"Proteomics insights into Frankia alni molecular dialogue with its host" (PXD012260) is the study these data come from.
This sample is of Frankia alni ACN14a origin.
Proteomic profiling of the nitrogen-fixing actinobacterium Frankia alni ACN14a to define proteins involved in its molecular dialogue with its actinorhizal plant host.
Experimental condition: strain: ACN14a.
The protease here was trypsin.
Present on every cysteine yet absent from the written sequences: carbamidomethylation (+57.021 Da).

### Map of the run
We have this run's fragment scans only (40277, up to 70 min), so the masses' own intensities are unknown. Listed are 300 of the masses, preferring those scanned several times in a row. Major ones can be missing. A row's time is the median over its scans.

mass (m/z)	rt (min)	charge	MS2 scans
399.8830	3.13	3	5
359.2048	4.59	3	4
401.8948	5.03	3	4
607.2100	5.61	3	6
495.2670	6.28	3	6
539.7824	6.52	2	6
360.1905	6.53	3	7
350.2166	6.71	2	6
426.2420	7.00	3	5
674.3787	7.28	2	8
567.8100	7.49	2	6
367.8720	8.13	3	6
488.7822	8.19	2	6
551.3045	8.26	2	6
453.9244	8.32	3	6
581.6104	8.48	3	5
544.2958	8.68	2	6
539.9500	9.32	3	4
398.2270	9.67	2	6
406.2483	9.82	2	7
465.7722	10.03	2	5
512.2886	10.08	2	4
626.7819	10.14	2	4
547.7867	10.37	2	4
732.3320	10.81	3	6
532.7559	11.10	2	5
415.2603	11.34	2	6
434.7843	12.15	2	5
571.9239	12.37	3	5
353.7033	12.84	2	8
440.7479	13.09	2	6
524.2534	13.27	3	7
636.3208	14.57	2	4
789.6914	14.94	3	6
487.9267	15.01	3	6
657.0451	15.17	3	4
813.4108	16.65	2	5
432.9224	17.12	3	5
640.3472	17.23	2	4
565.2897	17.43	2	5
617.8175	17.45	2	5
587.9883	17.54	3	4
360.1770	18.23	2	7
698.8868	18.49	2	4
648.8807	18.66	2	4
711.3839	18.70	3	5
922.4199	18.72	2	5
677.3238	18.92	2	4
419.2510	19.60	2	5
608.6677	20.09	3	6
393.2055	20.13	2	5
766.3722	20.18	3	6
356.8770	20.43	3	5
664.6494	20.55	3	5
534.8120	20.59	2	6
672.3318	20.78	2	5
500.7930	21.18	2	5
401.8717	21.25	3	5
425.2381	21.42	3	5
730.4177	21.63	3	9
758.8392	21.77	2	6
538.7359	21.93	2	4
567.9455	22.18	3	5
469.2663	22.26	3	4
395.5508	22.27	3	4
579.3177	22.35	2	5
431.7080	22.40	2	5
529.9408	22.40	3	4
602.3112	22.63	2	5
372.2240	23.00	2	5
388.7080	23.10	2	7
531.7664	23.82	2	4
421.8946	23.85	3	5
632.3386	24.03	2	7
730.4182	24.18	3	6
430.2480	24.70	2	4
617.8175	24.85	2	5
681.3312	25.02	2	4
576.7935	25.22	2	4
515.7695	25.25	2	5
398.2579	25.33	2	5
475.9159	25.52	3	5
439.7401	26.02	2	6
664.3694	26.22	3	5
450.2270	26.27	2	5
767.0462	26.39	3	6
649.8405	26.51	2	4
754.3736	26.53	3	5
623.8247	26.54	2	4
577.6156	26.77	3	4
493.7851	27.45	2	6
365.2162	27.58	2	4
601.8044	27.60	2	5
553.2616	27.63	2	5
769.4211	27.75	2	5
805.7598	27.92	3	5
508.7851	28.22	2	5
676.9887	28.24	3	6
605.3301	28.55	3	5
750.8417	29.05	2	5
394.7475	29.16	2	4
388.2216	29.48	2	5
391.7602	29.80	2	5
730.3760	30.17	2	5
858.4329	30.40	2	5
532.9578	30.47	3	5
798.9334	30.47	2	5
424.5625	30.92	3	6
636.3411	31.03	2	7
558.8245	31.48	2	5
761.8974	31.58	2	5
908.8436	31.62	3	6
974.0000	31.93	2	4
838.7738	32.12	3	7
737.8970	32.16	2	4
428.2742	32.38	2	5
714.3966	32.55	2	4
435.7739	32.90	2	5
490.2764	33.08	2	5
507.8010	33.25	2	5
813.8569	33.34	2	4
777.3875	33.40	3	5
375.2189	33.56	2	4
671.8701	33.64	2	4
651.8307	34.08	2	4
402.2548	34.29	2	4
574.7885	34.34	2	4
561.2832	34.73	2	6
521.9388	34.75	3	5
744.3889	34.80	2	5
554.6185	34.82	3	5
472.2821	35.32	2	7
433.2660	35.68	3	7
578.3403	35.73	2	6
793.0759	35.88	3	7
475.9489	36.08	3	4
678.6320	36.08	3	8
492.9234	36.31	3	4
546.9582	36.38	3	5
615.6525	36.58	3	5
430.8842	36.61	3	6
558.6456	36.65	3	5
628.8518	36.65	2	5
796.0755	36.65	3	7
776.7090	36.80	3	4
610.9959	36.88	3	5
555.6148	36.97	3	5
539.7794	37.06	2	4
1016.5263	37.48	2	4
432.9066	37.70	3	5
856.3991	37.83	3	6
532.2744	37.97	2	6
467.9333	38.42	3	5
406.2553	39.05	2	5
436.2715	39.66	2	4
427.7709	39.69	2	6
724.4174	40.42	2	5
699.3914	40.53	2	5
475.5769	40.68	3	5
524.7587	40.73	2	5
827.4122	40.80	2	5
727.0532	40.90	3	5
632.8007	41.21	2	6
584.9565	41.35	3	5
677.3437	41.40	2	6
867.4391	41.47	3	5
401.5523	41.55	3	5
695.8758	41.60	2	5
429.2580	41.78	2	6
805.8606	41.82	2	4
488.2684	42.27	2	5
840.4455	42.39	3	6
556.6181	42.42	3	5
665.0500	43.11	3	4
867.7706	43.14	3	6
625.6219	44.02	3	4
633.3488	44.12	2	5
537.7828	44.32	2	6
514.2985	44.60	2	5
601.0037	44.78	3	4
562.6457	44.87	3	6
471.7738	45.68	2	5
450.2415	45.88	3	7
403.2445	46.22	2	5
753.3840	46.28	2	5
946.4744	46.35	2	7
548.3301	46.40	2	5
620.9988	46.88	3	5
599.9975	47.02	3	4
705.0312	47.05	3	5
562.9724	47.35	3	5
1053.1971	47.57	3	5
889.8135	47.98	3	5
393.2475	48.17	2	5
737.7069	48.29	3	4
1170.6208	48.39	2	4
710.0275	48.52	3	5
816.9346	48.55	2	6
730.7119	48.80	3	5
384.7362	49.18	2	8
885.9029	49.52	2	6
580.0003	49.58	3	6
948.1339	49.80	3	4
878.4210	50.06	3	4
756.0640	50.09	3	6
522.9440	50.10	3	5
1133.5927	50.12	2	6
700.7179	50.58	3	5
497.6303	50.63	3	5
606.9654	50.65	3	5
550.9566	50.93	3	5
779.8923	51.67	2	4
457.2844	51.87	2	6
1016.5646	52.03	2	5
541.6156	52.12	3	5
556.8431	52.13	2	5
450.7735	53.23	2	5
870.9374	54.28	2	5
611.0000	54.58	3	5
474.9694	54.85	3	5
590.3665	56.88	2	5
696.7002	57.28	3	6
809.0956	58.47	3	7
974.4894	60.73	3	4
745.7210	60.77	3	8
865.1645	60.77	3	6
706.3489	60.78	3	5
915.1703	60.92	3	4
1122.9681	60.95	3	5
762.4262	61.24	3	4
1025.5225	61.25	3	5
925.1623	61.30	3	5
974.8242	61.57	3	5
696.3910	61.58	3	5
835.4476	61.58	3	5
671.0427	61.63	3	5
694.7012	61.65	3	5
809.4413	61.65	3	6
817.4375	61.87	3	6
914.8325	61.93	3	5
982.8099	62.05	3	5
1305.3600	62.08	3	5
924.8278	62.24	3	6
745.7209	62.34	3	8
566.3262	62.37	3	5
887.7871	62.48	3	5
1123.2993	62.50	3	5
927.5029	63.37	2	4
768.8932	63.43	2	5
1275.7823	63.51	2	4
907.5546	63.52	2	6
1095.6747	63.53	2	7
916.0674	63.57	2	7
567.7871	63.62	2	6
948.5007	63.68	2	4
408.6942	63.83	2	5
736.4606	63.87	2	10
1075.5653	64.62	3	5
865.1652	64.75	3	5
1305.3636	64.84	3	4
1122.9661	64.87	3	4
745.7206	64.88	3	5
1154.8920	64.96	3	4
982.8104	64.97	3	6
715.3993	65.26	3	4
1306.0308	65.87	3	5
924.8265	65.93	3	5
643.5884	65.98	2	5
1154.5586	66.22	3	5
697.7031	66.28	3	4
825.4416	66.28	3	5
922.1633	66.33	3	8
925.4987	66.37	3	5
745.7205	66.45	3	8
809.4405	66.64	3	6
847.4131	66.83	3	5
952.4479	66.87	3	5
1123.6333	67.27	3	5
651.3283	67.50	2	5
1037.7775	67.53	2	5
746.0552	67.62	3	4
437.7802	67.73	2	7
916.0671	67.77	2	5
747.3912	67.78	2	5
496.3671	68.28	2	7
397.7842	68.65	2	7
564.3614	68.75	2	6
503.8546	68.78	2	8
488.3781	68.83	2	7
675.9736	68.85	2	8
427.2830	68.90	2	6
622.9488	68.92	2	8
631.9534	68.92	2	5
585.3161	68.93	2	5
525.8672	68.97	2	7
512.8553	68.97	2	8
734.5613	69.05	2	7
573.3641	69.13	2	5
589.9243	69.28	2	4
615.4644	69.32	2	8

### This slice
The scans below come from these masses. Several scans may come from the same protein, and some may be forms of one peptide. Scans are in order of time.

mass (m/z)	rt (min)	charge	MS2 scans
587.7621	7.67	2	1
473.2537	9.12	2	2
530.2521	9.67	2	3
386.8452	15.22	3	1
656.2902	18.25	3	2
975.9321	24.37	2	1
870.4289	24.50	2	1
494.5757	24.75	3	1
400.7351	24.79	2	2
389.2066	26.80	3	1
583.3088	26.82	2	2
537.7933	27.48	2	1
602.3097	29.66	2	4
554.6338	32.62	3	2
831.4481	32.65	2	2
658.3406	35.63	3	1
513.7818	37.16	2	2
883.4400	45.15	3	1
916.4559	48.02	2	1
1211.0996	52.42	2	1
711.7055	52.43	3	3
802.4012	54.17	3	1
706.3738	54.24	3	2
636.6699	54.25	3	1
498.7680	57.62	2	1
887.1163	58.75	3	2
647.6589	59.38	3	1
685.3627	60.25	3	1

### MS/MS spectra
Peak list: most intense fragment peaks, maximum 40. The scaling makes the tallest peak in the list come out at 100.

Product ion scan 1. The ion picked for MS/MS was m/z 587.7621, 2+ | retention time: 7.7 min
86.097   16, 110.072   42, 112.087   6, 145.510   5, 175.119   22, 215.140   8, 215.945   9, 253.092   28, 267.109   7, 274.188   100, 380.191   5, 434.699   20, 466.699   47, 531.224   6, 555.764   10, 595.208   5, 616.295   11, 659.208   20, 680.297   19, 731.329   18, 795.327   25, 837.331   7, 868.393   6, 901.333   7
Explained peaks: y1 +R = 175.12; y2 +V = 274.19; y6 = 680.30; y7 +D = 795.33; y8^2 +H = 466.70; y9^2 +E = 531.22; b3 +IEH = 380.19; b8 = 901.33; y7-64 = 731.33; y8-64 = 868.39; y8-64^2 = 434.70; b8-64 = 837.33; a2 = 215.14; p-64^2 = 555.76; internal HD = 253.09; internal EH = 267.11; imm(L/I) = 86.10; imm(H) = 110.07; imm(R-17) = 112.09
Proposed sequence: IEHDSM[Oxidation]GDVR (high, 99%)
From: Fumarate hydratase class II (fumC, Q0RCP9)

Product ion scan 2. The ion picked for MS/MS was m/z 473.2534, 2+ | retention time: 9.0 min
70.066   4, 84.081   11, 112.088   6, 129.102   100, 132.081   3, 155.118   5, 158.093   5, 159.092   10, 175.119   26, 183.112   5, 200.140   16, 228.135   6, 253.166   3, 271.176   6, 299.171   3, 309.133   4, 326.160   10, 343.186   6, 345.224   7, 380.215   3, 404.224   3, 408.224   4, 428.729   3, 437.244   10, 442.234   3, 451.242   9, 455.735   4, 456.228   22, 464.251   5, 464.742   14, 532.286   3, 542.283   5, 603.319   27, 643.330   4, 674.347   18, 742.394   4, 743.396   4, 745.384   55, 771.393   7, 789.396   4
Explained peaks: y1 +R = 175.12; y3 +TQ = 404.22; y4 +Q = 532.29; y5 +A = 603.32; y6^2 +R = 380.22; b2 +WR = 343.19; b4 +AQ = 542.28; b5 +T = 643.33; b6 +Q = 771.39; y1-17 = 158.09; y6-17 = 742.39; b2-17 = 326.16; a6 = 743.40; p-18^2 = 464.25; p-17^2 = 464.74; imm(R-17) = 112.09; imm(W) = 159.09
Proposed sequence: WRAQTQR (high, 99%)
From: Fumarate hydratase class II (fumC, Q0RCP9)
Looks chimeric with: AKAAEEGLR (2+), giving b2 = 200.14; b3 = 271.18; y3 = 345.22; y6 = 674.35; y7 = 745.38

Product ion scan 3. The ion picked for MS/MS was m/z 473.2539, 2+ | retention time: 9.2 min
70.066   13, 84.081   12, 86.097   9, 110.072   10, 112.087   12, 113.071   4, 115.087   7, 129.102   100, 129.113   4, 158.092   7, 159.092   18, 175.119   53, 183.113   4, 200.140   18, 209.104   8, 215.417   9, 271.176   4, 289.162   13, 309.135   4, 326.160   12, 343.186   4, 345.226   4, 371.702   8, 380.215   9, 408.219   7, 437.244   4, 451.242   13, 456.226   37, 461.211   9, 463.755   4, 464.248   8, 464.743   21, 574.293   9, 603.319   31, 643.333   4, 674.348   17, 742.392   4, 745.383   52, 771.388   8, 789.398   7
Same precursor as scan 2 and at about the same time. Recurring here: that scan's b2, b5, b6, y1, y5 and y6^2.
Explained peaks: y1 +R = 175.12; y5 = 603.32; y6^2 +R = 380.22; b2 +WR = 343.19; b5 +AQT = 643.33; b6 +Q = 771.39; y1-17 = 158.09; y6-17 = 742.39; y6-17^2 = 371.70; b2-17 = 326.16; p-18^2 = 464.25; p-17^2 = 464.74; imm(R-17) = 112.09; imm(R) = 129.11; imm(W) = 159.09
Proposed sequence: WRAQTQR (high, 99%)
From: Fumarate hydratase class II (fumC, Q0RCP9)
Looks chimeric with: AKAAEEGLR (2+), giving b2 = 200.14; b3 = 271.18; y3 = 345.23; y6 = 674.35; y7 = 745.38

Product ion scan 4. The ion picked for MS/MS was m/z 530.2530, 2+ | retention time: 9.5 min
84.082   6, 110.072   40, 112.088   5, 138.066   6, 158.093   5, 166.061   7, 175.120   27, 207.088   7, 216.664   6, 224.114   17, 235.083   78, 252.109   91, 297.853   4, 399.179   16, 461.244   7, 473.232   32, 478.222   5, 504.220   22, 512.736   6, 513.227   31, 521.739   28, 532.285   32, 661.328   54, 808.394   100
Explained peaks: y1 +R = 175.12; y4 +QAS = 461.24; y5 +A = 532.29; y6 +E = 661.33; y7 +F = 808.39; y8^2 +H = 473.23; b2 +NH = 252.11; b3 +F = 399.18; y1-17 = 158.09; b2-17 = 235.08; a2 = 224.11; p-17^2 = 521.74; imm(H) = 110.07; imm(R-17) = 112.09
Proposed sequence: NHFEAQASR (high, 99%)
From: Fumarate hydratase class II (fumC, Q0RCP9)

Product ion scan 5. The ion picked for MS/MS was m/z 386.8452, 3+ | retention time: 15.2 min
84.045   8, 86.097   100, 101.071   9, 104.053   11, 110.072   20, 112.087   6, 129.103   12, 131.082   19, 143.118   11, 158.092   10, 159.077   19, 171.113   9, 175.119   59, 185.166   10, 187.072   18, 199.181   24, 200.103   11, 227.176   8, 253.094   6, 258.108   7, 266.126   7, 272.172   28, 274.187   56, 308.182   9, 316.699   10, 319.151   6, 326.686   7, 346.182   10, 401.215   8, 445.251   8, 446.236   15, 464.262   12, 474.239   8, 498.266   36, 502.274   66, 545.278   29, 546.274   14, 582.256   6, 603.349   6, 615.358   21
Explained peaks: y1 +R = 175.12; y2 +V = 274.19; y4 +GD = 446.24; b5 = 582.26; y1-17 = 158.09; imm(E-18) = 84.05; imm(L/I) = 86.10; imm(M) = 104.05; imm(H) = 110.07; imm(R-17) = 112.09
Proposed sequence: IEHDSMGDVR (fairly high, 90%)
From: Fumarate hydratase class II (fumC, Q0RCP9)

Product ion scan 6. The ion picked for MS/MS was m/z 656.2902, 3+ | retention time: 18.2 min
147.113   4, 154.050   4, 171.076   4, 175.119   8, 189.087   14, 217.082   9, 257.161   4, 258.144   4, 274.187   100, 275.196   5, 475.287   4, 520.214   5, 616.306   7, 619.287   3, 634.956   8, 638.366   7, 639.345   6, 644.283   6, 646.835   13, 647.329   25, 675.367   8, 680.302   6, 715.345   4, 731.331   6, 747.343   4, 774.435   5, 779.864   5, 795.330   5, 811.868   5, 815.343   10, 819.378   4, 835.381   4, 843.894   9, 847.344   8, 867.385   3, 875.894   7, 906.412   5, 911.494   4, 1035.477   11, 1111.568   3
Relative to scan 1, this peptide measures about 792.34 Da heavier. The peaks in common include scan 1's y1, y2, y6 and y7.
Explained peaks: y1 +R = 175.12; y2 +V = 274.19; y6 = 680.30; y7 +D = 795.33; y12^2 = 747.34; y13^2 +E = 811.87; y14^2 +Q = 875.89; b2 +SE = 217.08; b8 = 1035.48; b10^2 +HD = 644.28; b14^2 = 847.34; y2-17 = 257.16; y6-64 = 616.31; y7-64 = 731.33; y12-64^2 = 715.35; y13-64^2 = 779.86; y14-64^2 = 843.89; y14-17^2 = 867.39; a2 = 189.09; p-64^3 = 634.96
Proposed sequence: SEQEYRIEHDSM[Oxidation]GDVR (high, 99%)
From: Fumarate hydratase class II (fumC, Q0RCP9)

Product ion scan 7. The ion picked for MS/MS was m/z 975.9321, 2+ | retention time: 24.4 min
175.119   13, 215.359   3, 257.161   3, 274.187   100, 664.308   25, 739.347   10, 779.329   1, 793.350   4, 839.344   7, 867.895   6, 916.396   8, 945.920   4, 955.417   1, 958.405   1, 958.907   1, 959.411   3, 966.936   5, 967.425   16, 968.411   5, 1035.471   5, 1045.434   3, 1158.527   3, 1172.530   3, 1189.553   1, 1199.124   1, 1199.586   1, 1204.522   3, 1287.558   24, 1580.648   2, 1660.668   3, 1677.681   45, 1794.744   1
Relative to scan 6, this peptide measures about 16.00 Da lighter. Recurring here: that scan's b8, y1 and y2. Moved by the same mass, divided by the ion's charge: scan 6's b14^2 to 839.34, y6 to 664.31, y7 to 779.33, y12^2 to 739.35, y14^2 to 867.90.
Explained peaks: y1 +R = 175.12; y2 +V = 274.19; y6 = 664.31; y7 +D = 779.33; y8 +H = 916.40; y9 +E = 1045.43; y10 +I = 1158.53; y12^2 +YR = 739.35; y14^2 +QE = 867.90; b6 = 793.35; b8 +IE = 1035.47; b9 +H = 1172.53; b10 +D = 1287.56; b14 = 1677.68; b14^2 = 839.34; y2-17 = 257.16; b14-17 = 1660.67; p-18^2 = 966.94; p-17^2 = 967.43
Proposed sequence: SEQEYRIEHDSMGDVR (high, 99%)
From: Fumarate hydratase class II (fumC, Q0RCP9)

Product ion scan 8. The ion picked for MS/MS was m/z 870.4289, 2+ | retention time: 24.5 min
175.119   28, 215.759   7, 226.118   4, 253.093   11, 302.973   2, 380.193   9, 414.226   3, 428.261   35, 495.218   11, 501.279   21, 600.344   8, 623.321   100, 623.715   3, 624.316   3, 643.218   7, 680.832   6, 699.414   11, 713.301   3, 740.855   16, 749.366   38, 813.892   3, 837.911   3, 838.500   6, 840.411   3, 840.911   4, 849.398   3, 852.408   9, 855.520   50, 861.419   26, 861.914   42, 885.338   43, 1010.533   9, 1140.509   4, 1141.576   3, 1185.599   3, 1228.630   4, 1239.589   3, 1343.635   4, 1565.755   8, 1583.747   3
Compared with scan 1, this peptide measures about 565.33 Da heavier. Shared peaks include that scan's b3 and y1. Moved by the same mass, divided by the ion's charge: scan 1's y8^2 to 749.37 (y14^2 here), y9^2 to 813.89 (y15^2 here).
Explained peaks: y1 +R = 175.12; y5 = 501.28; y6 +V = 600.34; y8 +VR = 855.52; y8^2 = 428.26; y12^2 = 623.32; y13^2 +D = 680.83; y14^2 +H = 749.37; y15^2 +E = 813.89; b3 +IEH = 380.19; b4 +D = 495.22; b6 +SM = 713.30; b8 +GD = 885.34; b10 +VR = 1140.51; b11 +V = 1239.59; b15 = 1565.76; y8-17 = 838.50; y10-17 = 1010.53; y11-17 = 1141.58; y12-17 = 1228.63; y13-17 = 1343.64; y14-17^2 = 740.86; p-18^2 = 861.42; p-17^2 = 861.91; internal HD = 253.09
Proposed sequence: IEHDSMGDVRVPASAR (high, 99%)
From: Fumarate hydratase class II (fumC, Q0RCP9)

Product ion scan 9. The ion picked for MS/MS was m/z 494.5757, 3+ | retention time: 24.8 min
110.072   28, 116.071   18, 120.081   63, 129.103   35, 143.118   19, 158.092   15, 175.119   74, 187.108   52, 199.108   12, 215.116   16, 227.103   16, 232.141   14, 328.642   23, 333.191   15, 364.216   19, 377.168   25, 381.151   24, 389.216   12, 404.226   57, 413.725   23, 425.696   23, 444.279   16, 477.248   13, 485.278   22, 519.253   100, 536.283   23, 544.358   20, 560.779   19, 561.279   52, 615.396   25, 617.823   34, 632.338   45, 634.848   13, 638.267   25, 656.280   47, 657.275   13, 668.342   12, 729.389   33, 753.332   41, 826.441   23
Explained peaks: y1 +R = 175.12; y2 +G = 232.14; y3 +T = 333.19; y4 +A = 404.23; y5 +D = 519.25; y6 +L = 632.34; y7 +P = 729.39; y8 +P = 826.44; y8^2 = 413.73; b6 = 656.28; b6^2 = 328.64; b7 +P = 753.33; b7^2 = 377.17; b8^2 +P = 425.70; y1-17 = 158.09; y2-17 = 215.12; b6-18 = 638.27; internal GHAD = 381.15; imm(H) = 110.07; imm(F) = 120.08
Proposed sequence: FQGHADPPLDATGR (high, 99%)
From: Phosphoglycerate mutase (gpm, Q0RPE4)

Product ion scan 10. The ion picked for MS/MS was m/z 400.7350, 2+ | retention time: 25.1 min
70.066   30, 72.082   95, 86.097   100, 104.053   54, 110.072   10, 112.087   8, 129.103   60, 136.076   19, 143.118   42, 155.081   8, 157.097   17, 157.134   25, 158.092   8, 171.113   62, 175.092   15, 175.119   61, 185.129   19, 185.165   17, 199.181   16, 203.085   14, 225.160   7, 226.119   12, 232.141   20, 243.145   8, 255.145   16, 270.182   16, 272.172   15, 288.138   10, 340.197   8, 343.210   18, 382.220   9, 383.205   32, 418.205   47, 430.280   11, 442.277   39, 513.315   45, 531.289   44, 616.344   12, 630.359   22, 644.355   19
Explained peaks: y1 +R = 175.12; y2 +G = 232.14; y4 +GE = 418.21; y5 +L = 531.29; y6 +V = 630.36; b2 +VA = 171.11; b3 +V = 270.18; y1-17 = 158.09; a2 = 143.12; imm(V) = 72.08; imm(L/I) = 86.10; imm(R-17) = 112.09
Proposed sequence: VAVLGEGR (high, 99%)
From: Sugar transport ATP-hydrolyzing subunit (Partial match) (FRAAL0961, Q0RS38)
Looks chimeric with: GVMAVAPR (2+), giving b2 = 157.10; y2 = 272.17; b3 = 288.14; y3 = 343.21; y4 = 442.28; y5 = 513.32; y6 = 644.36

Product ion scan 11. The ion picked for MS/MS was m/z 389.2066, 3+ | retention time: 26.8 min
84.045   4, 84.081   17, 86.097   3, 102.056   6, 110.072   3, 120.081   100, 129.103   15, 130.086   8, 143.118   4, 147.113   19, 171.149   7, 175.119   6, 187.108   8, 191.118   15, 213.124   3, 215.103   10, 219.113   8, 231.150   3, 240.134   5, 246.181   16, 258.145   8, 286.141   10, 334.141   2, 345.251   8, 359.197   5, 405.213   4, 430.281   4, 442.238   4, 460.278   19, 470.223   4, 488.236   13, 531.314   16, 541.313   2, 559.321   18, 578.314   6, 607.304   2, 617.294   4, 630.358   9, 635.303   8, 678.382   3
Explained peaks: y1 +K = 147.11; y2 +V = 246.18; y3 +V = 345.25; y4 +D = 460.28; y5 +A = 531.31; y6 +F = 678.38; b2 +KE = 258.15; b3 +T = 359.20; b4 +E = 488.24; b5 +F = 635.30; y1-18 = 129.10; y1-17 = 130.09; b2-18 = 240.13; b4-18 = 470.22; b5-18 = 617.29; internal DV-28 = 187.11; internal FA-28 = 191.12; internal DV = 215.10; internal FA = 219.11; internal ADV = 286.14; internal FAD = 334.14; imm(E-18) = 84.05; imm(K-17) = 84.08; imm(E) = 102.06; imm(F) = 120.08
Proposed sequence: KETEFADVVK (high, 99%)
From: Fumarate hydratase class II (fumC, Q0RCP9)

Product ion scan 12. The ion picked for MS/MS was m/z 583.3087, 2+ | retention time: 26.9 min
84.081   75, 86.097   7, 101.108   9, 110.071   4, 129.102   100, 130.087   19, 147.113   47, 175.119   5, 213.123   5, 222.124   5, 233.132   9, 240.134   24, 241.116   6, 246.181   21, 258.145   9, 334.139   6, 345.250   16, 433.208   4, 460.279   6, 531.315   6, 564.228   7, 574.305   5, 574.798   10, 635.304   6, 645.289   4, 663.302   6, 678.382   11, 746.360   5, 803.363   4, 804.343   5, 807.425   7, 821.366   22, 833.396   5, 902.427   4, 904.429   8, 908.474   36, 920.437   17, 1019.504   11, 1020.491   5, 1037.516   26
The same neutral mass as scan 11, at another charge and at about the same time. The peaks in common include scan 11's b2, b5, y1, y2, y3, y4, y5 and y6.
Explained peaks: y1 +K = 147.11; y2 +V = 246.18; y3 +V = 345.25; y4 +D = 460.28; y5 +A = 531.32; y6 +F = 678.38; y7 +E = 807.43; y8 +T = 908.47; y9 +E = 1037.52; b2 +KE = 258.15; b5 +TEF = 635.30; b7 +AD = 821.37; b8 +V = 920.44; b9 +V = 1019.50; y1-18 = 129.10; y1-17 = 130.09; y9-17 = 1020.49; b2-18 = 240.13; b2-17 = 241.12; b7-18 = 803.36; b7-17 = 804.34; b8-18 = 902.43; a1 = 101.11; p-18^2 = 574.31; p-17^2 = 574.80; internal FAD = 334.14; internal FADV = 433.21; imm(K-17) = 84.08
Proposed sequence: KETEFADVVK (high, 99%)
From: Fumarate hydratase class II (fumC, Q0RCP9)

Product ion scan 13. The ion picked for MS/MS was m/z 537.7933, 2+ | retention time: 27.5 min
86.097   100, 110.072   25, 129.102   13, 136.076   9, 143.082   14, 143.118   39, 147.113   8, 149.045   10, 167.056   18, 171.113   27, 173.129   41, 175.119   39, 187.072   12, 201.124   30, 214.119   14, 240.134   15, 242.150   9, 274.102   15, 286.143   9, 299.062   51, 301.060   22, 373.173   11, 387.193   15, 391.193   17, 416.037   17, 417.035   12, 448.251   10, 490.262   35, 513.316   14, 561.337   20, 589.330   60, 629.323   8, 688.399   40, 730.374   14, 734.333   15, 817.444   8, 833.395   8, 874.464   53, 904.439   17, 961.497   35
Explained peaks: y1 +R = 175.12; y3 +SE = 391.19; y4 +V = 490.26; y5 +V = 589.33; y6 +V = 688.40; y7 +E = 817.44; y8 +G = 874.46; y9 +S = 961.50; b2 +LS = 201.12; b3-18 = 240.13; a2 = 173.13; internal GE = 187.07; internal SGE = 274.10; internal SGEV = 373.17; imm(L/I) = 86.10
Proposed sequence: LSGEVVVSER (high, 99%)
From: Sugar transport ATP-hydrolyzing subunit (Partial match) (FRAAL0961, Q0RS38)
Looks chimeric with: AVAVDDESLR (2+), giving b2 = 171.11; b3 = 242.15; y6 = 734.33; y7 = 833.40; y8 = 904.44

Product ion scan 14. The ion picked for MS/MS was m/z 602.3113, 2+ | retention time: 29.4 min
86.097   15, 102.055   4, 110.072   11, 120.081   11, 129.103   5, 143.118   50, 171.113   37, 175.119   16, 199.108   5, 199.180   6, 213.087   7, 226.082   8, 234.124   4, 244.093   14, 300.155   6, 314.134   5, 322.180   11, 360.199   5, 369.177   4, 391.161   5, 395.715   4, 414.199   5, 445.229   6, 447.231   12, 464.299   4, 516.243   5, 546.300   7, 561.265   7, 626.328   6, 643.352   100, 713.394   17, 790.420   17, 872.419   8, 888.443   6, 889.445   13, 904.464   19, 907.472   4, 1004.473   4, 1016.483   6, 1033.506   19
Explained peaks: y1 +R = 175.12; y3 +GQ = 360.20; y4 +S = 447.23; y5 +V = 546.30; y6 +P = 643.35; y6^2 = 322.18; y7 +F = 790.42; y7^2 = 395.72; y8 +N = 904.46; y9 +E = 1033.51; b2 +AV = 171.11; b3 +E = 300.16; b4 +N = 414.20; b5 +F = 561.27; y6-17 = 626.33; y9-17 = 1016.48; a2 = 143.12; internal EN-18 = 226.08; internal EN = 244.09; internal ENF = 391.16; imm(E) = 102.06; imm(F) = 120.08
Proposed sequence: AVENFPVSGQR (high, 99%)
From: Fumarate hydratase class II (fumC, Q0RCP9)

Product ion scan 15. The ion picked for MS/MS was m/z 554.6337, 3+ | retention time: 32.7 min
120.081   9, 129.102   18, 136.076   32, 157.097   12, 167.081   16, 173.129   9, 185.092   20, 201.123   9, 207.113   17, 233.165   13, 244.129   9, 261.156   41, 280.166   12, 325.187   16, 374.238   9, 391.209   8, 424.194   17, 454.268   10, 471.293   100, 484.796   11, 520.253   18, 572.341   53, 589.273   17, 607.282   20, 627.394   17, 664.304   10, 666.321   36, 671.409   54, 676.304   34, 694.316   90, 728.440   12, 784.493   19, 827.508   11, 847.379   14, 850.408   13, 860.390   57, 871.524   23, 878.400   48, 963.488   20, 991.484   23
Explained peaks: y2 +NK = 261.16; y3 +L = 374.24; y4 +P = 471.29; y5 +T = 572.34; y6 +V = 671.41; y7 +I = 784.49; y8 +S = 871.52; y9^2 +P = 484.80; b3 +RYA = 391.21; b4 +E = 520.25; b5 +S = 607.28; b6 +S = 694.32; b8 +PS = 878.40; b9 +I = 991.48; y1-18 = 129.10; y2-17 = 244.13; y4-17 = 454.27; b5-18 = 589.27; b6-18 = 676.30; b8-18 = 860.39; a6 = 666.32; a8 = 850.41; a9 = 963.49; internal SP-28 = 157.10; internal SP-18 = 167.08; internal SI-28 = 173.13; internal SP = 185.09; internal SI = 201.12; internal PLN = 325.19; imm(Y) = 136.08
Proposed sequence: RYAESSPSIVTPLNK (high, 99%)
From: Fumarate hydratase class II (fumC, Q0RCP9)

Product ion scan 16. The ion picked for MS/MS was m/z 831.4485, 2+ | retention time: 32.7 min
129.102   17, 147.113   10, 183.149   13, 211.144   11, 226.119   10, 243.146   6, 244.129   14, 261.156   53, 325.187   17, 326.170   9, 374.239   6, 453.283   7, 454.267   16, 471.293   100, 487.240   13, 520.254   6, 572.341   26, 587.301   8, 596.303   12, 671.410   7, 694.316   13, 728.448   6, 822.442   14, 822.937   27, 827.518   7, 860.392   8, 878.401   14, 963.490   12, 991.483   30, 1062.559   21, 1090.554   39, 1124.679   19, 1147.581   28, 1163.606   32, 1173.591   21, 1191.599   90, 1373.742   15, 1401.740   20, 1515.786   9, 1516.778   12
The same neutral mass as scan 15, at another charge and at about the same time. Shared peaks include that scan's b6, b8, b9, y2, y3, y4, y5 and y6.
Explained peaks: y1 +K = 147.11; y2 +N = 261.16; y3 +L = 374.24; y4 +P = 471.29; y5 +T = 572.34; y6 +V = 671.41; b4 = 520.25; b6 +SS = 694.32; b8 +PS = 878.40; b9 +I = 991.48; b10 +V = 1090.55; b11 +T = 1191.60; b11^2 = 596.30; b13 +PL = 1401.74; b14 +N = 1515.79; y1-18 = 129.10; y2-18 = 243.15; y2-17 = 244.13; y4-18 = 453.28; y4-17 = 454.27; b8-18 = 860.39; b9-18^2 = 487.24; b11-18 = 1173.59; b11-18^2 = 587.30; a9 = 963.49; a10 = 1062.56; a11 = 1163.61; a13 = 1373.74; p-18^2 = 822.44; p-17^2 = 822.94; internal PL-28 = 183.15; internal PL = 211.14; internal PLN = 325.19; b14 iso1 = 1516.78
Proposed sequence: RYAESSPSIVTPLNK (high, 99%)
From: Fumarate hydratase class II (fumC, Q0RCP9)

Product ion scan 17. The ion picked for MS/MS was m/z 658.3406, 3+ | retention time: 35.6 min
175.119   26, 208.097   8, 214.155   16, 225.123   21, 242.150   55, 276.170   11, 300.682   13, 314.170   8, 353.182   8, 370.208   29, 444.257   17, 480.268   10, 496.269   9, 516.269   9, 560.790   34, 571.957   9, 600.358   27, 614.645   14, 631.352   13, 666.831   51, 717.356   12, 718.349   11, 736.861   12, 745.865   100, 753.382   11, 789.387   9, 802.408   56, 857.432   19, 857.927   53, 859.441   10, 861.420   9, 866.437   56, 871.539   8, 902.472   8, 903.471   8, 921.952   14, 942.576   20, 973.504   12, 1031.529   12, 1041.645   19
Explained peaks: y1 +R = 175.12; y2 +T = 276.17; y4 +PA = 444.26; y5 +R = 600.36; y5^2 = 300.68; y8^2 +IYD = 496.27; y9^2 +E = 560.79; y11^2 +PD = 666.83; y12^2 +T = 717.36; y13^2 +G = 745.87; y14^2 +I = 802.41; y15^2 +Q = 866.44; b2 +LQ = 242.15; b3 +Q = 370.21; y7-17 = 861.42; y13-18^2 = 736.86; y15-18^2 = 857.43; y15-17^2 = 857.93; y16-17^2 = 921.95; b2-17 = 225.12; b3-17 = 353.18; a2 = 214.16
Proposed sequence: LQQIGTPDEIYDRPATR (high, 99%)
From: Sugar transport ATP-hydrolyzing subunit (Partial match) (FRAAL0961, Q0RS38)

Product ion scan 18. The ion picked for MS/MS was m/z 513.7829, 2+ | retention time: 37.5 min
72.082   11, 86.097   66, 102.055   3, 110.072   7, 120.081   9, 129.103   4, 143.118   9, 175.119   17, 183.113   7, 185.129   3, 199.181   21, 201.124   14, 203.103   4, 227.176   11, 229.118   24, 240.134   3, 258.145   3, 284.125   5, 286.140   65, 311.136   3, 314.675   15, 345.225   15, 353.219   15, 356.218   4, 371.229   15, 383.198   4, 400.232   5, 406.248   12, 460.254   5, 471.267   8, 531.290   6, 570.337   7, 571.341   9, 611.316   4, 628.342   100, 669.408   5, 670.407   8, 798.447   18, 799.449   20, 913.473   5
Explained peaks: y1 +R = 175.12; y3 +VA = 345.23; y4 +D = 460.25; y5 +A = 531.29; y6 +P = 628.34; y6^2 = 314.68; y8 +GL = 798.45; y9 +D = 913.47; b2 +LD = 229.12; b3 +G = 286.14; y6-17 = 611.32; a2 = 201.12; a3 = 258.15; internal PAD = 284.13; imm(V) = 72.08; imm(L/I) = 86.10
Proposed sequence: LDGLPADVAR (high, 99%)
From: Precorrin-8X methylmutase (Precorrin isomerase) (cobH, Q0RNA8)
Looks chimeric with: LLEVVAPQR (2+), giving b2 = 227.18; b3 = 356.22; y3 = 400.23; y4 = 471.27; y5 = 570.34; y6 = 669.41

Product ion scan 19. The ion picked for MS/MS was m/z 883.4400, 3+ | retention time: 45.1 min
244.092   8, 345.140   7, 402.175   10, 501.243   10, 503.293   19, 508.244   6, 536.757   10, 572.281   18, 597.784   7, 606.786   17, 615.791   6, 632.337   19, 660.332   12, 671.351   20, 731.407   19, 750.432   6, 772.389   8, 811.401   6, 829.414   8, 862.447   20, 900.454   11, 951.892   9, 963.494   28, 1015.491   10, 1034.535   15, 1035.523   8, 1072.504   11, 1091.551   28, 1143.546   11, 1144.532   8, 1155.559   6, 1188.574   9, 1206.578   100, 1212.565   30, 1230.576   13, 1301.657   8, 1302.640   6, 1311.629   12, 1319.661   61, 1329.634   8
Explained peaks: y5 = 503.29; y6 +E = 632.34; y7 +V = 731.41; y8 +M = 862.45; y9 +T = 963.49; y10 +A = 1034.54; y11 +G = 1091.55; y12 +N[Deamidated] = 1206.58; y13 +I = 1319.66; y13^2 = 660.33; b3 +YTH = 402.18; b4 +V = 501.24; b5 +A = 572.28; b6 +V = 671.35; b7 +T = 772.39; b8 +G = 829.41; b9 +A = 900.45; b10 +D = 1015.49; b10^2 = 508.24; b11 +G = 1072.50; b11^2 = 536.76; b12 +A = 1143.55; b13 +S = 1230.58; b13^2 = 615.79; b14 +V = 1329.63; y12-18 = 1188.57; y13-18 = 1301.66; y13-17 = 1302.64; b8-18 = 811.40; b13-18 = 1212.57; b13-18^2 = 606.79; b14-18 = 1311.63; internal GAD = 244.09; internal TGAD = 345.14
Proposed sequence: YTHVAVTGADGASVIN[Deamidated]GATMVEGATVR (high, 99%)
From: Copper resistance protein (Partial match) (FRAAL4307, Q0RHS4)

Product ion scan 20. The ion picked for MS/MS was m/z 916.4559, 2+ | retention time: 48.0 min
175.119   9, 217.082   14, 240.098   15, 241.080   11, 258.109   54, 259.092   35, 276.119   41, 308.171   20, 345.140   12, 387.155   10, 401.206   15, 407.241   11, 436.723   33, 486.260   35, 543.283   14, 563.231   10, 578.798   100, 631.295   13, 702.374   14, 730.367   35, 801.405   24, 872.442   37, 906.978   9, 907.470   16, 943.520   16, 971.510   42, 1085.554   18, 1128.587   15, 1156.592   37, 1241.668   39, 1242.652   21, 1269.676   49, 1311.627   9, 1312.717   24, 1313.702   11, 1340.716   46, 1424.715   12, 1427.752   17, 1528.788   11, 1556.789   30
Explained peaks: y2 +QE = 276.12; y5 +ASE = 563.23; b7 = 631.30; b8 +V = 730.37; b9 +A = 801.41; b9^2 = 401.21; b10 +A = 872.44; b10^2 = 436.72; b11 +V = 971.51; b11^2 = 486.26; b12 +N = 1085.55; b12^2 = 543.28; b13 +A = 1156.59; b13^2 = 578.80; b14 +I = 1269.68; b15 +A = 1340.72; b16 +S = 1427.75; b17 +E = 1556.79; y2-18 = 258.11; y2-17 = 259.09; y3-18 = 387.16; a8 = 702.37; a11 = 943.52; a15 = 1312.72; a17 = 1528.79; internal SE = 217.08; internal SEQ = 345.14
Proposed sequence: RGGSAMAVAAVNAIASEQE (high, 99%)
From: Precorrin-8X methylmutase (Precorrin isomerase) (cobH, Q0RNA8)

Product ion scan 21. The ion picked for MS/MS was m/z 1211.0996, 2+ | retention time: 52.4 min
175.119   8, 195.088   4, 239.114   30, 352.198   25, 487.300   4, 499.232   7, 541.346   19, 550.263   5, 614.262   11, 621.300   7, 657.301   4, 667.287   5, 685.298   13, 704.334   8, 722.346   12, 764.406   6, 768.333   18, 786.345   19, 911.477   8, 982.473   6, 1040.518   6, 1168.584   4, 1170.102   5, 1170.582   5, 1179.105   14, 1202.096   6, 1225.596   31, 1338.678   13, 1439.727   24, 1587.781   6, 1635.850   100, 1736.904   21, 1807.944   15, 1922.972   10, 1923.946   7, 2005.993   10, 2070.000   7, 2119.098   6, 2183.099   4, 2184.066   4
Explained peaks: y1 +R = 175.12; y5 = 487.30; y8 +GGY = 764.41; y9 +F = 911.48; y10 +E = 1040.52; y11 +Q = 1168.58; y12 +G = 1225.60; y13 +L = 1338.68; y14 +T = 1439.73; y16 +PV = 1635.85; y17 +T = 1736.90; y18 +A = 1807.94; y19 +D = 1922.97; y20 +M[Oxidation] = 2070.00; y21 +L = 2183.10; b2 +TH = 239.11; b3 +L = 352.20; b4 +M[Oxidation] = 499.23; b5 +D = 614.26; b6 +A = 685.30; b7 +T = 786.35; b9 +PV = 982.47; y20-64 = 2005.99; y21-64 = 2119.10; b5-64 = 550.26; b6-64 = 621.30; b6-18 = 667.29; b7-64 = 722.35; b7-18 = 768.33; a6 = 657.30; p-64^2 = 1179.11; p-18^2 = 1202.10
Proposed sequence: THLM[Oxidation]DATPVTLGQEFGGYAAAVR (high, 99%)
From: Fumarate hydratase class II (fumC, Q0RCP9)

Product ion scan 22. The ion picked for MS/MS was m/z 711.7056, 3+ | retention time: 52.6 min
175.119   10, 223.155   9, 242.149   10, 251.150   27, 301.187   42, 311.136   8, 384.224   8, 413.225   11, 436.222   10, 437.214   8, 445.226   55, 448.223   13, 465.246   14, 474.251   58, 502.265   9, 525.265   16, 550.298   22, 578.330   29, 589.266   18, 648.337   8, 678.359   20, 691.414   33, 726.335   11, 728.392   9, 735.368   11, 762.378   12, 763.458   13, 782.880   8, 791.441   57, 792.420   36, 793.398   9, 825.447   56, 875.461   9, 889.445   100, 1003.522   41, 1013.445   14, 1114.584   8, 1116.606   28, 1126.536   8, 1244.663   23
Explained peaks: y3 +PGK = 301.19; y4 +M[Oxidation] = 448.22; y6 +SI = 648.34; y7 +S = 735.37; y9 +PG = 889.45; y9^2 = 445.23; b3 +AGL = 242.15; b7 = 678.36; b8 +L = 791.44; b10 +PD = 1003.52; b10^2 = 502.27; b11 +L = 1116.61; b12 +Q = 1244.66; y4-64 = 384.22; y8-64 = 728.39; y9-64 = 825.45; y9-64^2 = 413.23; y9-18^2 = 436.22; internal IH-28 = 223.16; internal IH = 251.15; internal GEIH = 437.21; internal PGSSIM[Oxidation] = 589.27
Proposed sequence: AGLGEIHLPDLQPGSSIM[Oxidation]PGK (high, 99%)
From: Fumarate hydratase class II (fumC, Q0RCP9)

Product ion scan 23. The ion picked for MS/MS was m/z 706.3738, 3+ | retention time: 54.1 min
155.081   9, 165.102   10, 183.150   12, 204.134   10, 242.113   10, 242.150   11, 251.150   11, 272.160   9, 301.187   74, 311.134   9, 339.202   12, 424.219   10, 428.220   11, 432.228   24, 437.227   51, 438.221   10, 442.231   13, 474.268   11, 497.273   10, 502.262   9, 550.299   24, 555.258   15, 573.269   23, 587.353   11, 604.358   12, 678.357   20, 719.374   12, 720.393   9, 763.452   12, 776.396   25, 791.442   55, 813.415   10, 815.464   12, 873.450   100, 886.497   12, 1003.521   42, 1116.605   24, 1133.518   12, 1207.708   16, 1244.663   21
Compared with scan 22, the neutral mass is about 16.00 Da lighter. Shared peaks include that scan's b3, b7, b8, b10, b10^2, b11, b12 and y3. Shifted by that mass, divided by the ion's charge: scan 22's y4 to 432.23, y7 to 719.37, y9 to 873.45, y9^2 to 437.23.
Explained peaks: y2 +GK = 204.13; y3 +P = 301.19; y4 +M = 432.23; y7 +SSI = 719.37; y8 +G = 776.40; y9 +P = 873.45; y9^2 = 437.23; b3 +AGL = 242.15; b7 = 678.36; b8 +L = 791.44; b10 +PD = 1003.52; b10^2 = 502.26; b11 +L = 1116.61; b12 +Q = 1244.66; internal PG = 155.08; internal PGS = 242.11; internal IH = 251.15; internal LQP = 339.20; internal PGSSI = 442.23; internal PGSSIM = 573.27
Proposed sequence: AGLGEIHLPDLQPGSSIMPGK (high, 99%)
From: Fumarate hydratase class II (fumC, Q0RCP9)

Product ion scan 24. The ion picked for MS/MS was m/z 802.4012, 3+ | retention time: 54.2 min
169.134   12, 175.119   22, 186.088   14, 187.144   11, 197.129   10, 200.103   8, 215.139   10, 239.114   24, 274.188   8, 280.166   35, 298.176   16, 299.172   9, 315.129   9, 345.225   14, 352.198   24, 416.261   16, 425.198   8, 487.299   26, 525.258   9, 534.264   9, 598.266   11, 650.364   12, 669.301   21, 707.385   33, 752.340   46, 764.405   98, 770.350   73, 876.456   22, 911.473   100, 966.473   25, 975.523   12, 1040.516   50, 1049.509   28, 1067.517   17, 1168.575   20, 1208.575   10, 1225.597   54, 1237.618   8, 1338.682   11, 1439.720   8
Against scan 21, the neutral mass is about 16.00 Da lighter. The peaks in common include scan 21's y5, y8, y9, y10, y11, y12, y13 and y14. Shifted by that mass: scan 21's b5 to 598.27, b6 to 669.30, b7 to 770.35, b9 to 966.47.
Explained peaks: y1 +R = 175.12; y2 +V = 274.19; y3 +A = 345.23; y4 +A = 416.26; y5 +A = 487.30; y6 +Y = 650.36; y7 +G = 707.39; y8 +G = 764.41; y9 +F = 911.47; y10 +E = 1040.52; y11 +Q = 1168.58; y12 +G = 1225.60; y13 +L = 1338.68; y14 +T = 1439.72; b2 +TH = 239.11; b3 +L = 352.20; b5 +MD = 598.27; b6 +A = 669.30; b7 +T = 770.35; b9 +PV = 966.47; b10 +T = 1067.52; b10^2 = 534.26; b12 +LG = 1237.62; y12-17 = 1208.58; b7-18 = 752.34; b8-18^2 = 425.20; b10-18 = 1049.51; b10-18^2 = 525.26; internal PV-28 = 169.13; internal GQ = 186.09; internal TL-28 = 187.14; internal PV = 197.13; internal TL = 215.14; internal TPV-18 = 280.17; internal TPV = 298.18; internal LGQ = 299.17; internal GQE = 315.13
Proposed sequence: THLMDATPVTLGQEFGGYAAAVR (high, 99%)
From: Fumarate hydratase class II (fumC, Q0RCP9)

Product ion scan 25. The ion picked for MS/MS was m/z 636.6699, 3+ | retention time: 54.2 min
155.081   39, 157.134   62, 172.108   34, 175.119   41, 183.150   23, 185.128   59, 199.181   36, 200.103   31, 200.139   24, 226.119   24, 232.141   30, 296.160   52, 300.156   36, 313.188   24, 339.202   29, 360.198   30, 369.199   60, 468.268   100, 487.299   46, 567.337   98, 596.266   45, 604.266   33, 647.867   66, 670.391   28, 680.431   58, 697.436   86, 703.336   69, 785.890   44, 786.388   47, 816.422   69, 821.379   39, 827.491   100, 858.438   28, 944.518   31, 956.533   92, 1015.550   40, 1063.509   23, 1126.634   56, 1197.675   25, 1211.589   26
Explained peaks: y1 +R = 175.12; y2 +G = 232.14; y3 +H = 369.20; y4 +V = 468.27; y5 +V = 567.34; y7 +FL = 827.49; y8 +E = 956.53; y10 +GL = 1126.63; y11 +A = 1197.68; y12^2 +P = 647.87; b2 +QA = 200.10; b3 +L = 313.19; b3-17 = 296.16; b6-18 = 596.27; b9-18 = 821.38; b11-18 = 1063.51; b17-18^2 = 858.44; a2 = 172.11; internal AL-28 = 157.13; internal AL = 185.13; internal PAG = 226.12; internal LAD = 300.16; internal PAGL = 339.20
Proposed sequence: QALADDPAGLEFLVVHGR (high, 99%)
From: Precorrin-8X methylmutase (Precorrin isomerase) (cobH, Q0RNA8)

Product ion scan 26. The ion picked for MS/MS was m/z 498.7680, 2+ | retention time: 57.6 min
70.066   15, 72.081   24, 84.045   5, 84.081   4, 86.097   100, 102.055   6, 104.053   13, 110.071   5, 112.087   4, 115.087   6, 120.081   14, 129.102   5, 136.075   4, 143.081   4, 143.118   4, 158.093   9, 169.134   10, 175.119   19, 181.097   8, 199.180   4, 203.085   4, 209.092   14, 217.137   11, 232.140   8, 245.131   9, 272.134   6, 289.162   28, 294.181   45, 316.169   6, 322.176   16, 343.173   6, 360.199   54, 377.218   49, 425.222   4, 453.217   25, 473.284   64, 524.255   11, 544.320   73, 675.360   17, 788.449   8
Explained peaks: y1 +R = 175.12; y2 +G = 232.14; y3 +G = 289.16; y4 +A = 360.20; y5 +L = 473.28; y6 +A = 544.32; y7 +M = 675.36; y8 +L = 788.45; b2 +[Gln->pyro-Glu]-QP = 209.09; b3 +L = 322.18; b4 +M = 453.22; b5 +A = 524.26; y1-17 = 158.09; y3-17 = 272.13; y4-17 = 343.17; a1 = 84.05; a2 = 181.10; a3 = 294.18; a4 = 425.22; internal MA = 203.09; internal LM-28 = 217.14; internal LM = 245.13; internal LMA = 316.17; imm(P) = 70.07; imm(L/I) = 86.10; imm(M) = 104.05; imm(R-17) = 112.09
Proposed sequence: [Gln->pyro-Glu]-QPLMALAGGR (high, 99%)
From: Copper resistance protein (Partial match) (FRAAL4307, Q0RHS4)

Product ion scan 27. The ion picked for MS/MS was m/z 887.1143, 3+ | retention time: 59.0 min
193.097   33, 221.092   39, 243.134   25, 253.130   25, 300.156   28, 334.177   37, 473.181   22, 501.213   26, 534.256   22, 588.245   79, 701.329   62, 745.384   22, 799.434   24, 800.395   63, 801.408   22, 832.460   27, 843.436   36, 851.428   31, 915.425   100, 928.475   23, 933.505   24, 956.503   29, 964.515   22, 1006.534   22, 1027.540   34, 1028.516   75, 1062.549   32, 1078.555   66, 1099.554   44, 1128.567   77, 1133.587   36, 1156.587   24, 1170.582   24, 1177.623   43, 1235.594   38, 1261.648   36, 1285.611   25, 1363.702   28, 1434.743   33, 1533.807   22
Explained peaks: y2 +HP = 253.13; y4 +M[Oxidation]T = 501.21; y5 +S = 588.25; y6 +L = 701.33; y7 +V = 800.40; y8 +D = 915.43; y9 +L = 1028.52; y10 +A = 1099.55; y11 +A = 1170.58; y12 +D = 1285.61; b2 +GY = 221.09; b3 +I = 334.18; b5 +EA = 534.26; b8 +GKL = 832.46; b9 +T = 933.51; b10 +E = 1062.55; b11 +A = 1133.59; b12 +Q = 1261.65; b14^2 +LD = 745.38; y8-64 = 851.43; y9-64 = 964.52; b20-18^2 = 1027.54; a2 = 193.10; internal IE = 243.13; internal LDA = 300.16; internal SM[Oxidation]TH = 473.18
Proposed sequence: GYIEAGKLTEAQLDAALDVLSM[Oxidation]THP (high, 99%)
From: Fumarate hydratase class II (fumC, Q0RCP9)

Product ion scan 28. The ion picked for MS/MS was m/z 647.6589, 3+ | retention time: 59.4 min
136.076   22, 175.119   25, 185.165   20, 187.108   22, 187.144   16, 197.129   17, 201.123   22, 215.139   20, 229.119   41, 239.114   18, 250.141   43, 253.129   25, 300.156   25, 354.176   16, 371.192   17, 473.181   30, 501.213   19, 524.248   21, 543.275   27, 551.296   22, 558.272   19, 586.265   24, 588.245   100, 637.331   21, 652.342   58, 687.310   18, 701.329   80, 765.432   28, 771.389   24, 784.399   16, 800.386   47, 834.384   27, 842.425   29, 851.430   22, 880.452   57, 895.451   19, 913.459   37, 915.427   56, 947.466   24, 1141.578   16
Against scan 27, the neutral mass is about 718.37 Da lighter. Recurring here: that scan's y2, y4, y5, y6 and y8. Moved by the same mass: that scan's b9 to 215.14 (b2 here), b12 to 543.28 (b5 here).
Explained peaks: y2 +HP = 253.13; y3 +T = 354.18; y4 +M[Oxidation] = 501.21; y5 +S = 588.25; y6 +L = 701.33; y8 +DV = 915.43; b2 +LT = 215.14; b5 +EAQ = 543.28; b7 +LD = 771.39; b8 +A = 842.43; b9 +A = 913.46; b11 +LD = 1141.58; y5-64 = 524.25; y6-64 = 637.33; y8-64 = 851.43; b2-18 = 197.13; b9-18 = 895.45; a2 = 187.14; internal LS = 201.12; internal LD = 229.12; internal TH = 239.11; internal LDA = 300.16; internal LDAA = 371.19; internal SM[Oxidation]TH = 473.18
Proposed sequence: LTEAQLDAALDVLSM[Oxidation]THP (high, 99%)
From: Fumarate hydratase class II (fumC, Q0RCP9)
Looks chimeric with: TPQCSLFLLDITNVYR (3+), giving y1 = 175.12; y4 = 551.30; y5 = 652.34; b6 = 687.31; b7 = 834.38; y7 = 880.45; b8 = 947.47

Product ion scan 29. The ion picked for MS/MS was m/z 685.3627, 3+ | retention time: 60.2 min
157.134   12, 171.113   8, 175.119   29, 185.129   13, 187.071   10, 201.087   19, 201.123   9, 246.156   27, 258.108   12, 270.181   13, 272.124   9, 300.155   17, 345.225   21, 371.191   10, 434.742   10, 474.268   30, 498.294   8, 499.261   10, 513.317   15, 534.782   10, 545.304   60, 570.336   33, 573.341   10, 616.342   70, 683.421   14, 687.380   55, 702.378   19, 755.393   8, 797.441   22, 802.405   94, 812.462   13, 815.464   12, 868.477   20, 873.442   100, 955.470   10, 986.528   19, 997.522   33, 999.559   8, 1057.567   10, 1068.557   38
Explained peaks: y1 +R = 175.12; y2 +A = 246.16; y3 +V = 345.23; y4 +E = 474.27; y5 +A = 545.30; y6 +A = 616.34; y7 +A = 687.38; y8 +D = 802.41; y9 +A = 873.44; y10 +I = 986.53; y11 +A = 1057.57; b2 +LG = 171.11; b3 +V = 270.18; b5 +LD = 498.29; b8 +ADI = 797.44; b9 +A = 868.48; b10 +E = 997.52; b11 +A = 1068.56; internal IA-28 = 157.13; internal IA = 185.13; internal DA = 187.07; internal AE = 201.09; internal ADA = 258.11; internal AEA = 272.12; internal LDA = 300.16; internal ADIA = 371.19
Proposed sequence: LGVLDADIAEAIADAAAEVAR (high, 99%)
From: Fumarate hydratase class II (fumC, Q0RCP9)

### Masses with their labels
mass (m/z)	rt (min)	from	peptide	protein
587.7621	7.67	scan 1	IEHDSM[Oxidation]GDVR	fumC
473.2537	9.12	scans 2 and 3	WRAQTQR	fumC
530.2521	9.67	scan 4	NHFEAQASR	fumC
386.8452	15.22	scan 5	IEHDSMGDVR	fumC
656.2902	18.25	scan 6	SEQEYRIEHDSM[Oxidation]GDVR	fumC
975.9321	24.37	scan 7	SEQEYRIEHDSMGDVR	fumC
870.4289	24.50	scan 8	IEHDSMGDVRVPASAR	fumC
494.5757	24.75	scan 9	FQGHADPPLDATGR	gpm
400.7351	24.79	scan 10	VAVLGEGR	Sugar transport ATP-hydrolyzing subunit (Partial match) (Q0RS38)
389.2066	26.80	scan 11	KETEFADVVK	fumC
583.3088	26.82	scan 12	KETEFADVVK	fumC
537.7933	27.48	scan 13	LSGEVVVSER	Sugar transport ATP-hydrolyzing subunit (Partial match) (Q0RS38)
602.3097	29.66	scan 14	AVENFPVSGQR	fumC
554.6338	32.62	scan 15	RYAESSPSIVTPLNK	fumC
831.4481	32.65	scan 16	RYAESSPSIVTPLNK	fumC
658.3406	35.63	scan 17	LQQIGTPDEIYDRPATR	Sugar transport ATP-hydrolyzing subunit (Partial match) (Q0RS38)
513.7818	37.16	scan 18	LDGLPADVAR	cobH
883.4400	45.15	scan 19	YTHVAVTGADGASVIN[Deamidated]GATMVEGATVR	Copper resistance protein (Partial match) (Q0RHS4)
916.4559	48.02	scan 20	RGGSAMAVAAVNAIASEQE	cobH
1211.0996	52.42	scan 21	THLM[Oxidation]DATPVTLGQEFGGYAAAVR	fumC
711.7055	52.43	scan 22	AGLGEIHLPDLQPGSSIM[Oxidation]PGK	fumC
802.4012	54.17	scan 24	THLMDATPVTLGQEFGGYAAAVR	fumC
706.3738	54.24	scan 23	AGLGEIHLPDLQPGSSIMPGK	fumC
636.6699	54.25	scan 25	QALADDPAGLEFLVVHGR	cobH
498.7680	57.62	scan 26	[Gln->pyro-Glu]-QPLMALAGGR	Copper resistance protein (Partial match) (Q0RHS4)
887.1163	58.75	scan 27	GYIEAGKLTEAQLDAALDVLSM[Oxidation]THP	fumC
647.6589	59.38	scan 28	LTEAQLDAALDVLSM[Oxidation]THP	fumC
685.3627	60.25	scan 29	LGVLDADIAEAIADAAAEVAR	fumC

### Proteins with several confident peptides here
- Scans 1, 2, 3, 4, 5, 6, 7, 8, 11, 12, 14, 15, 16, 21, 22, 23, 24, 27, 28 and 29: 13 peptides of Fumarate hydratase class II (fumC, Q0RCP9). These scans cover residues 19-58, 81-101, 187-196, 200-222, 276-284, 317-337, 413-427 and 456-480 of its 480 residues.
- Scans 10, 13 and 17: 3 peptides of Sugar transport ATP-hydrolyzing subunit (Partial match) (FRAAL0961, Q0RS38). These scans cover residues 222-246 and 361-370 of its 424 residues.
- Scans 18, 20 and 25: 3 peptides of Precorrin-8X methylmutase (Precorrin isomerase) (cobH, Q0RNA8). These scans cover residues 30-39 and 177-213 of its 213 residues.
- Scans 19 and 26: 2 peptides of Copper resistance protein (Partial match) (FRAAL4307, Q0RHS4). These scans cover residues 74-110 of its 232 residues.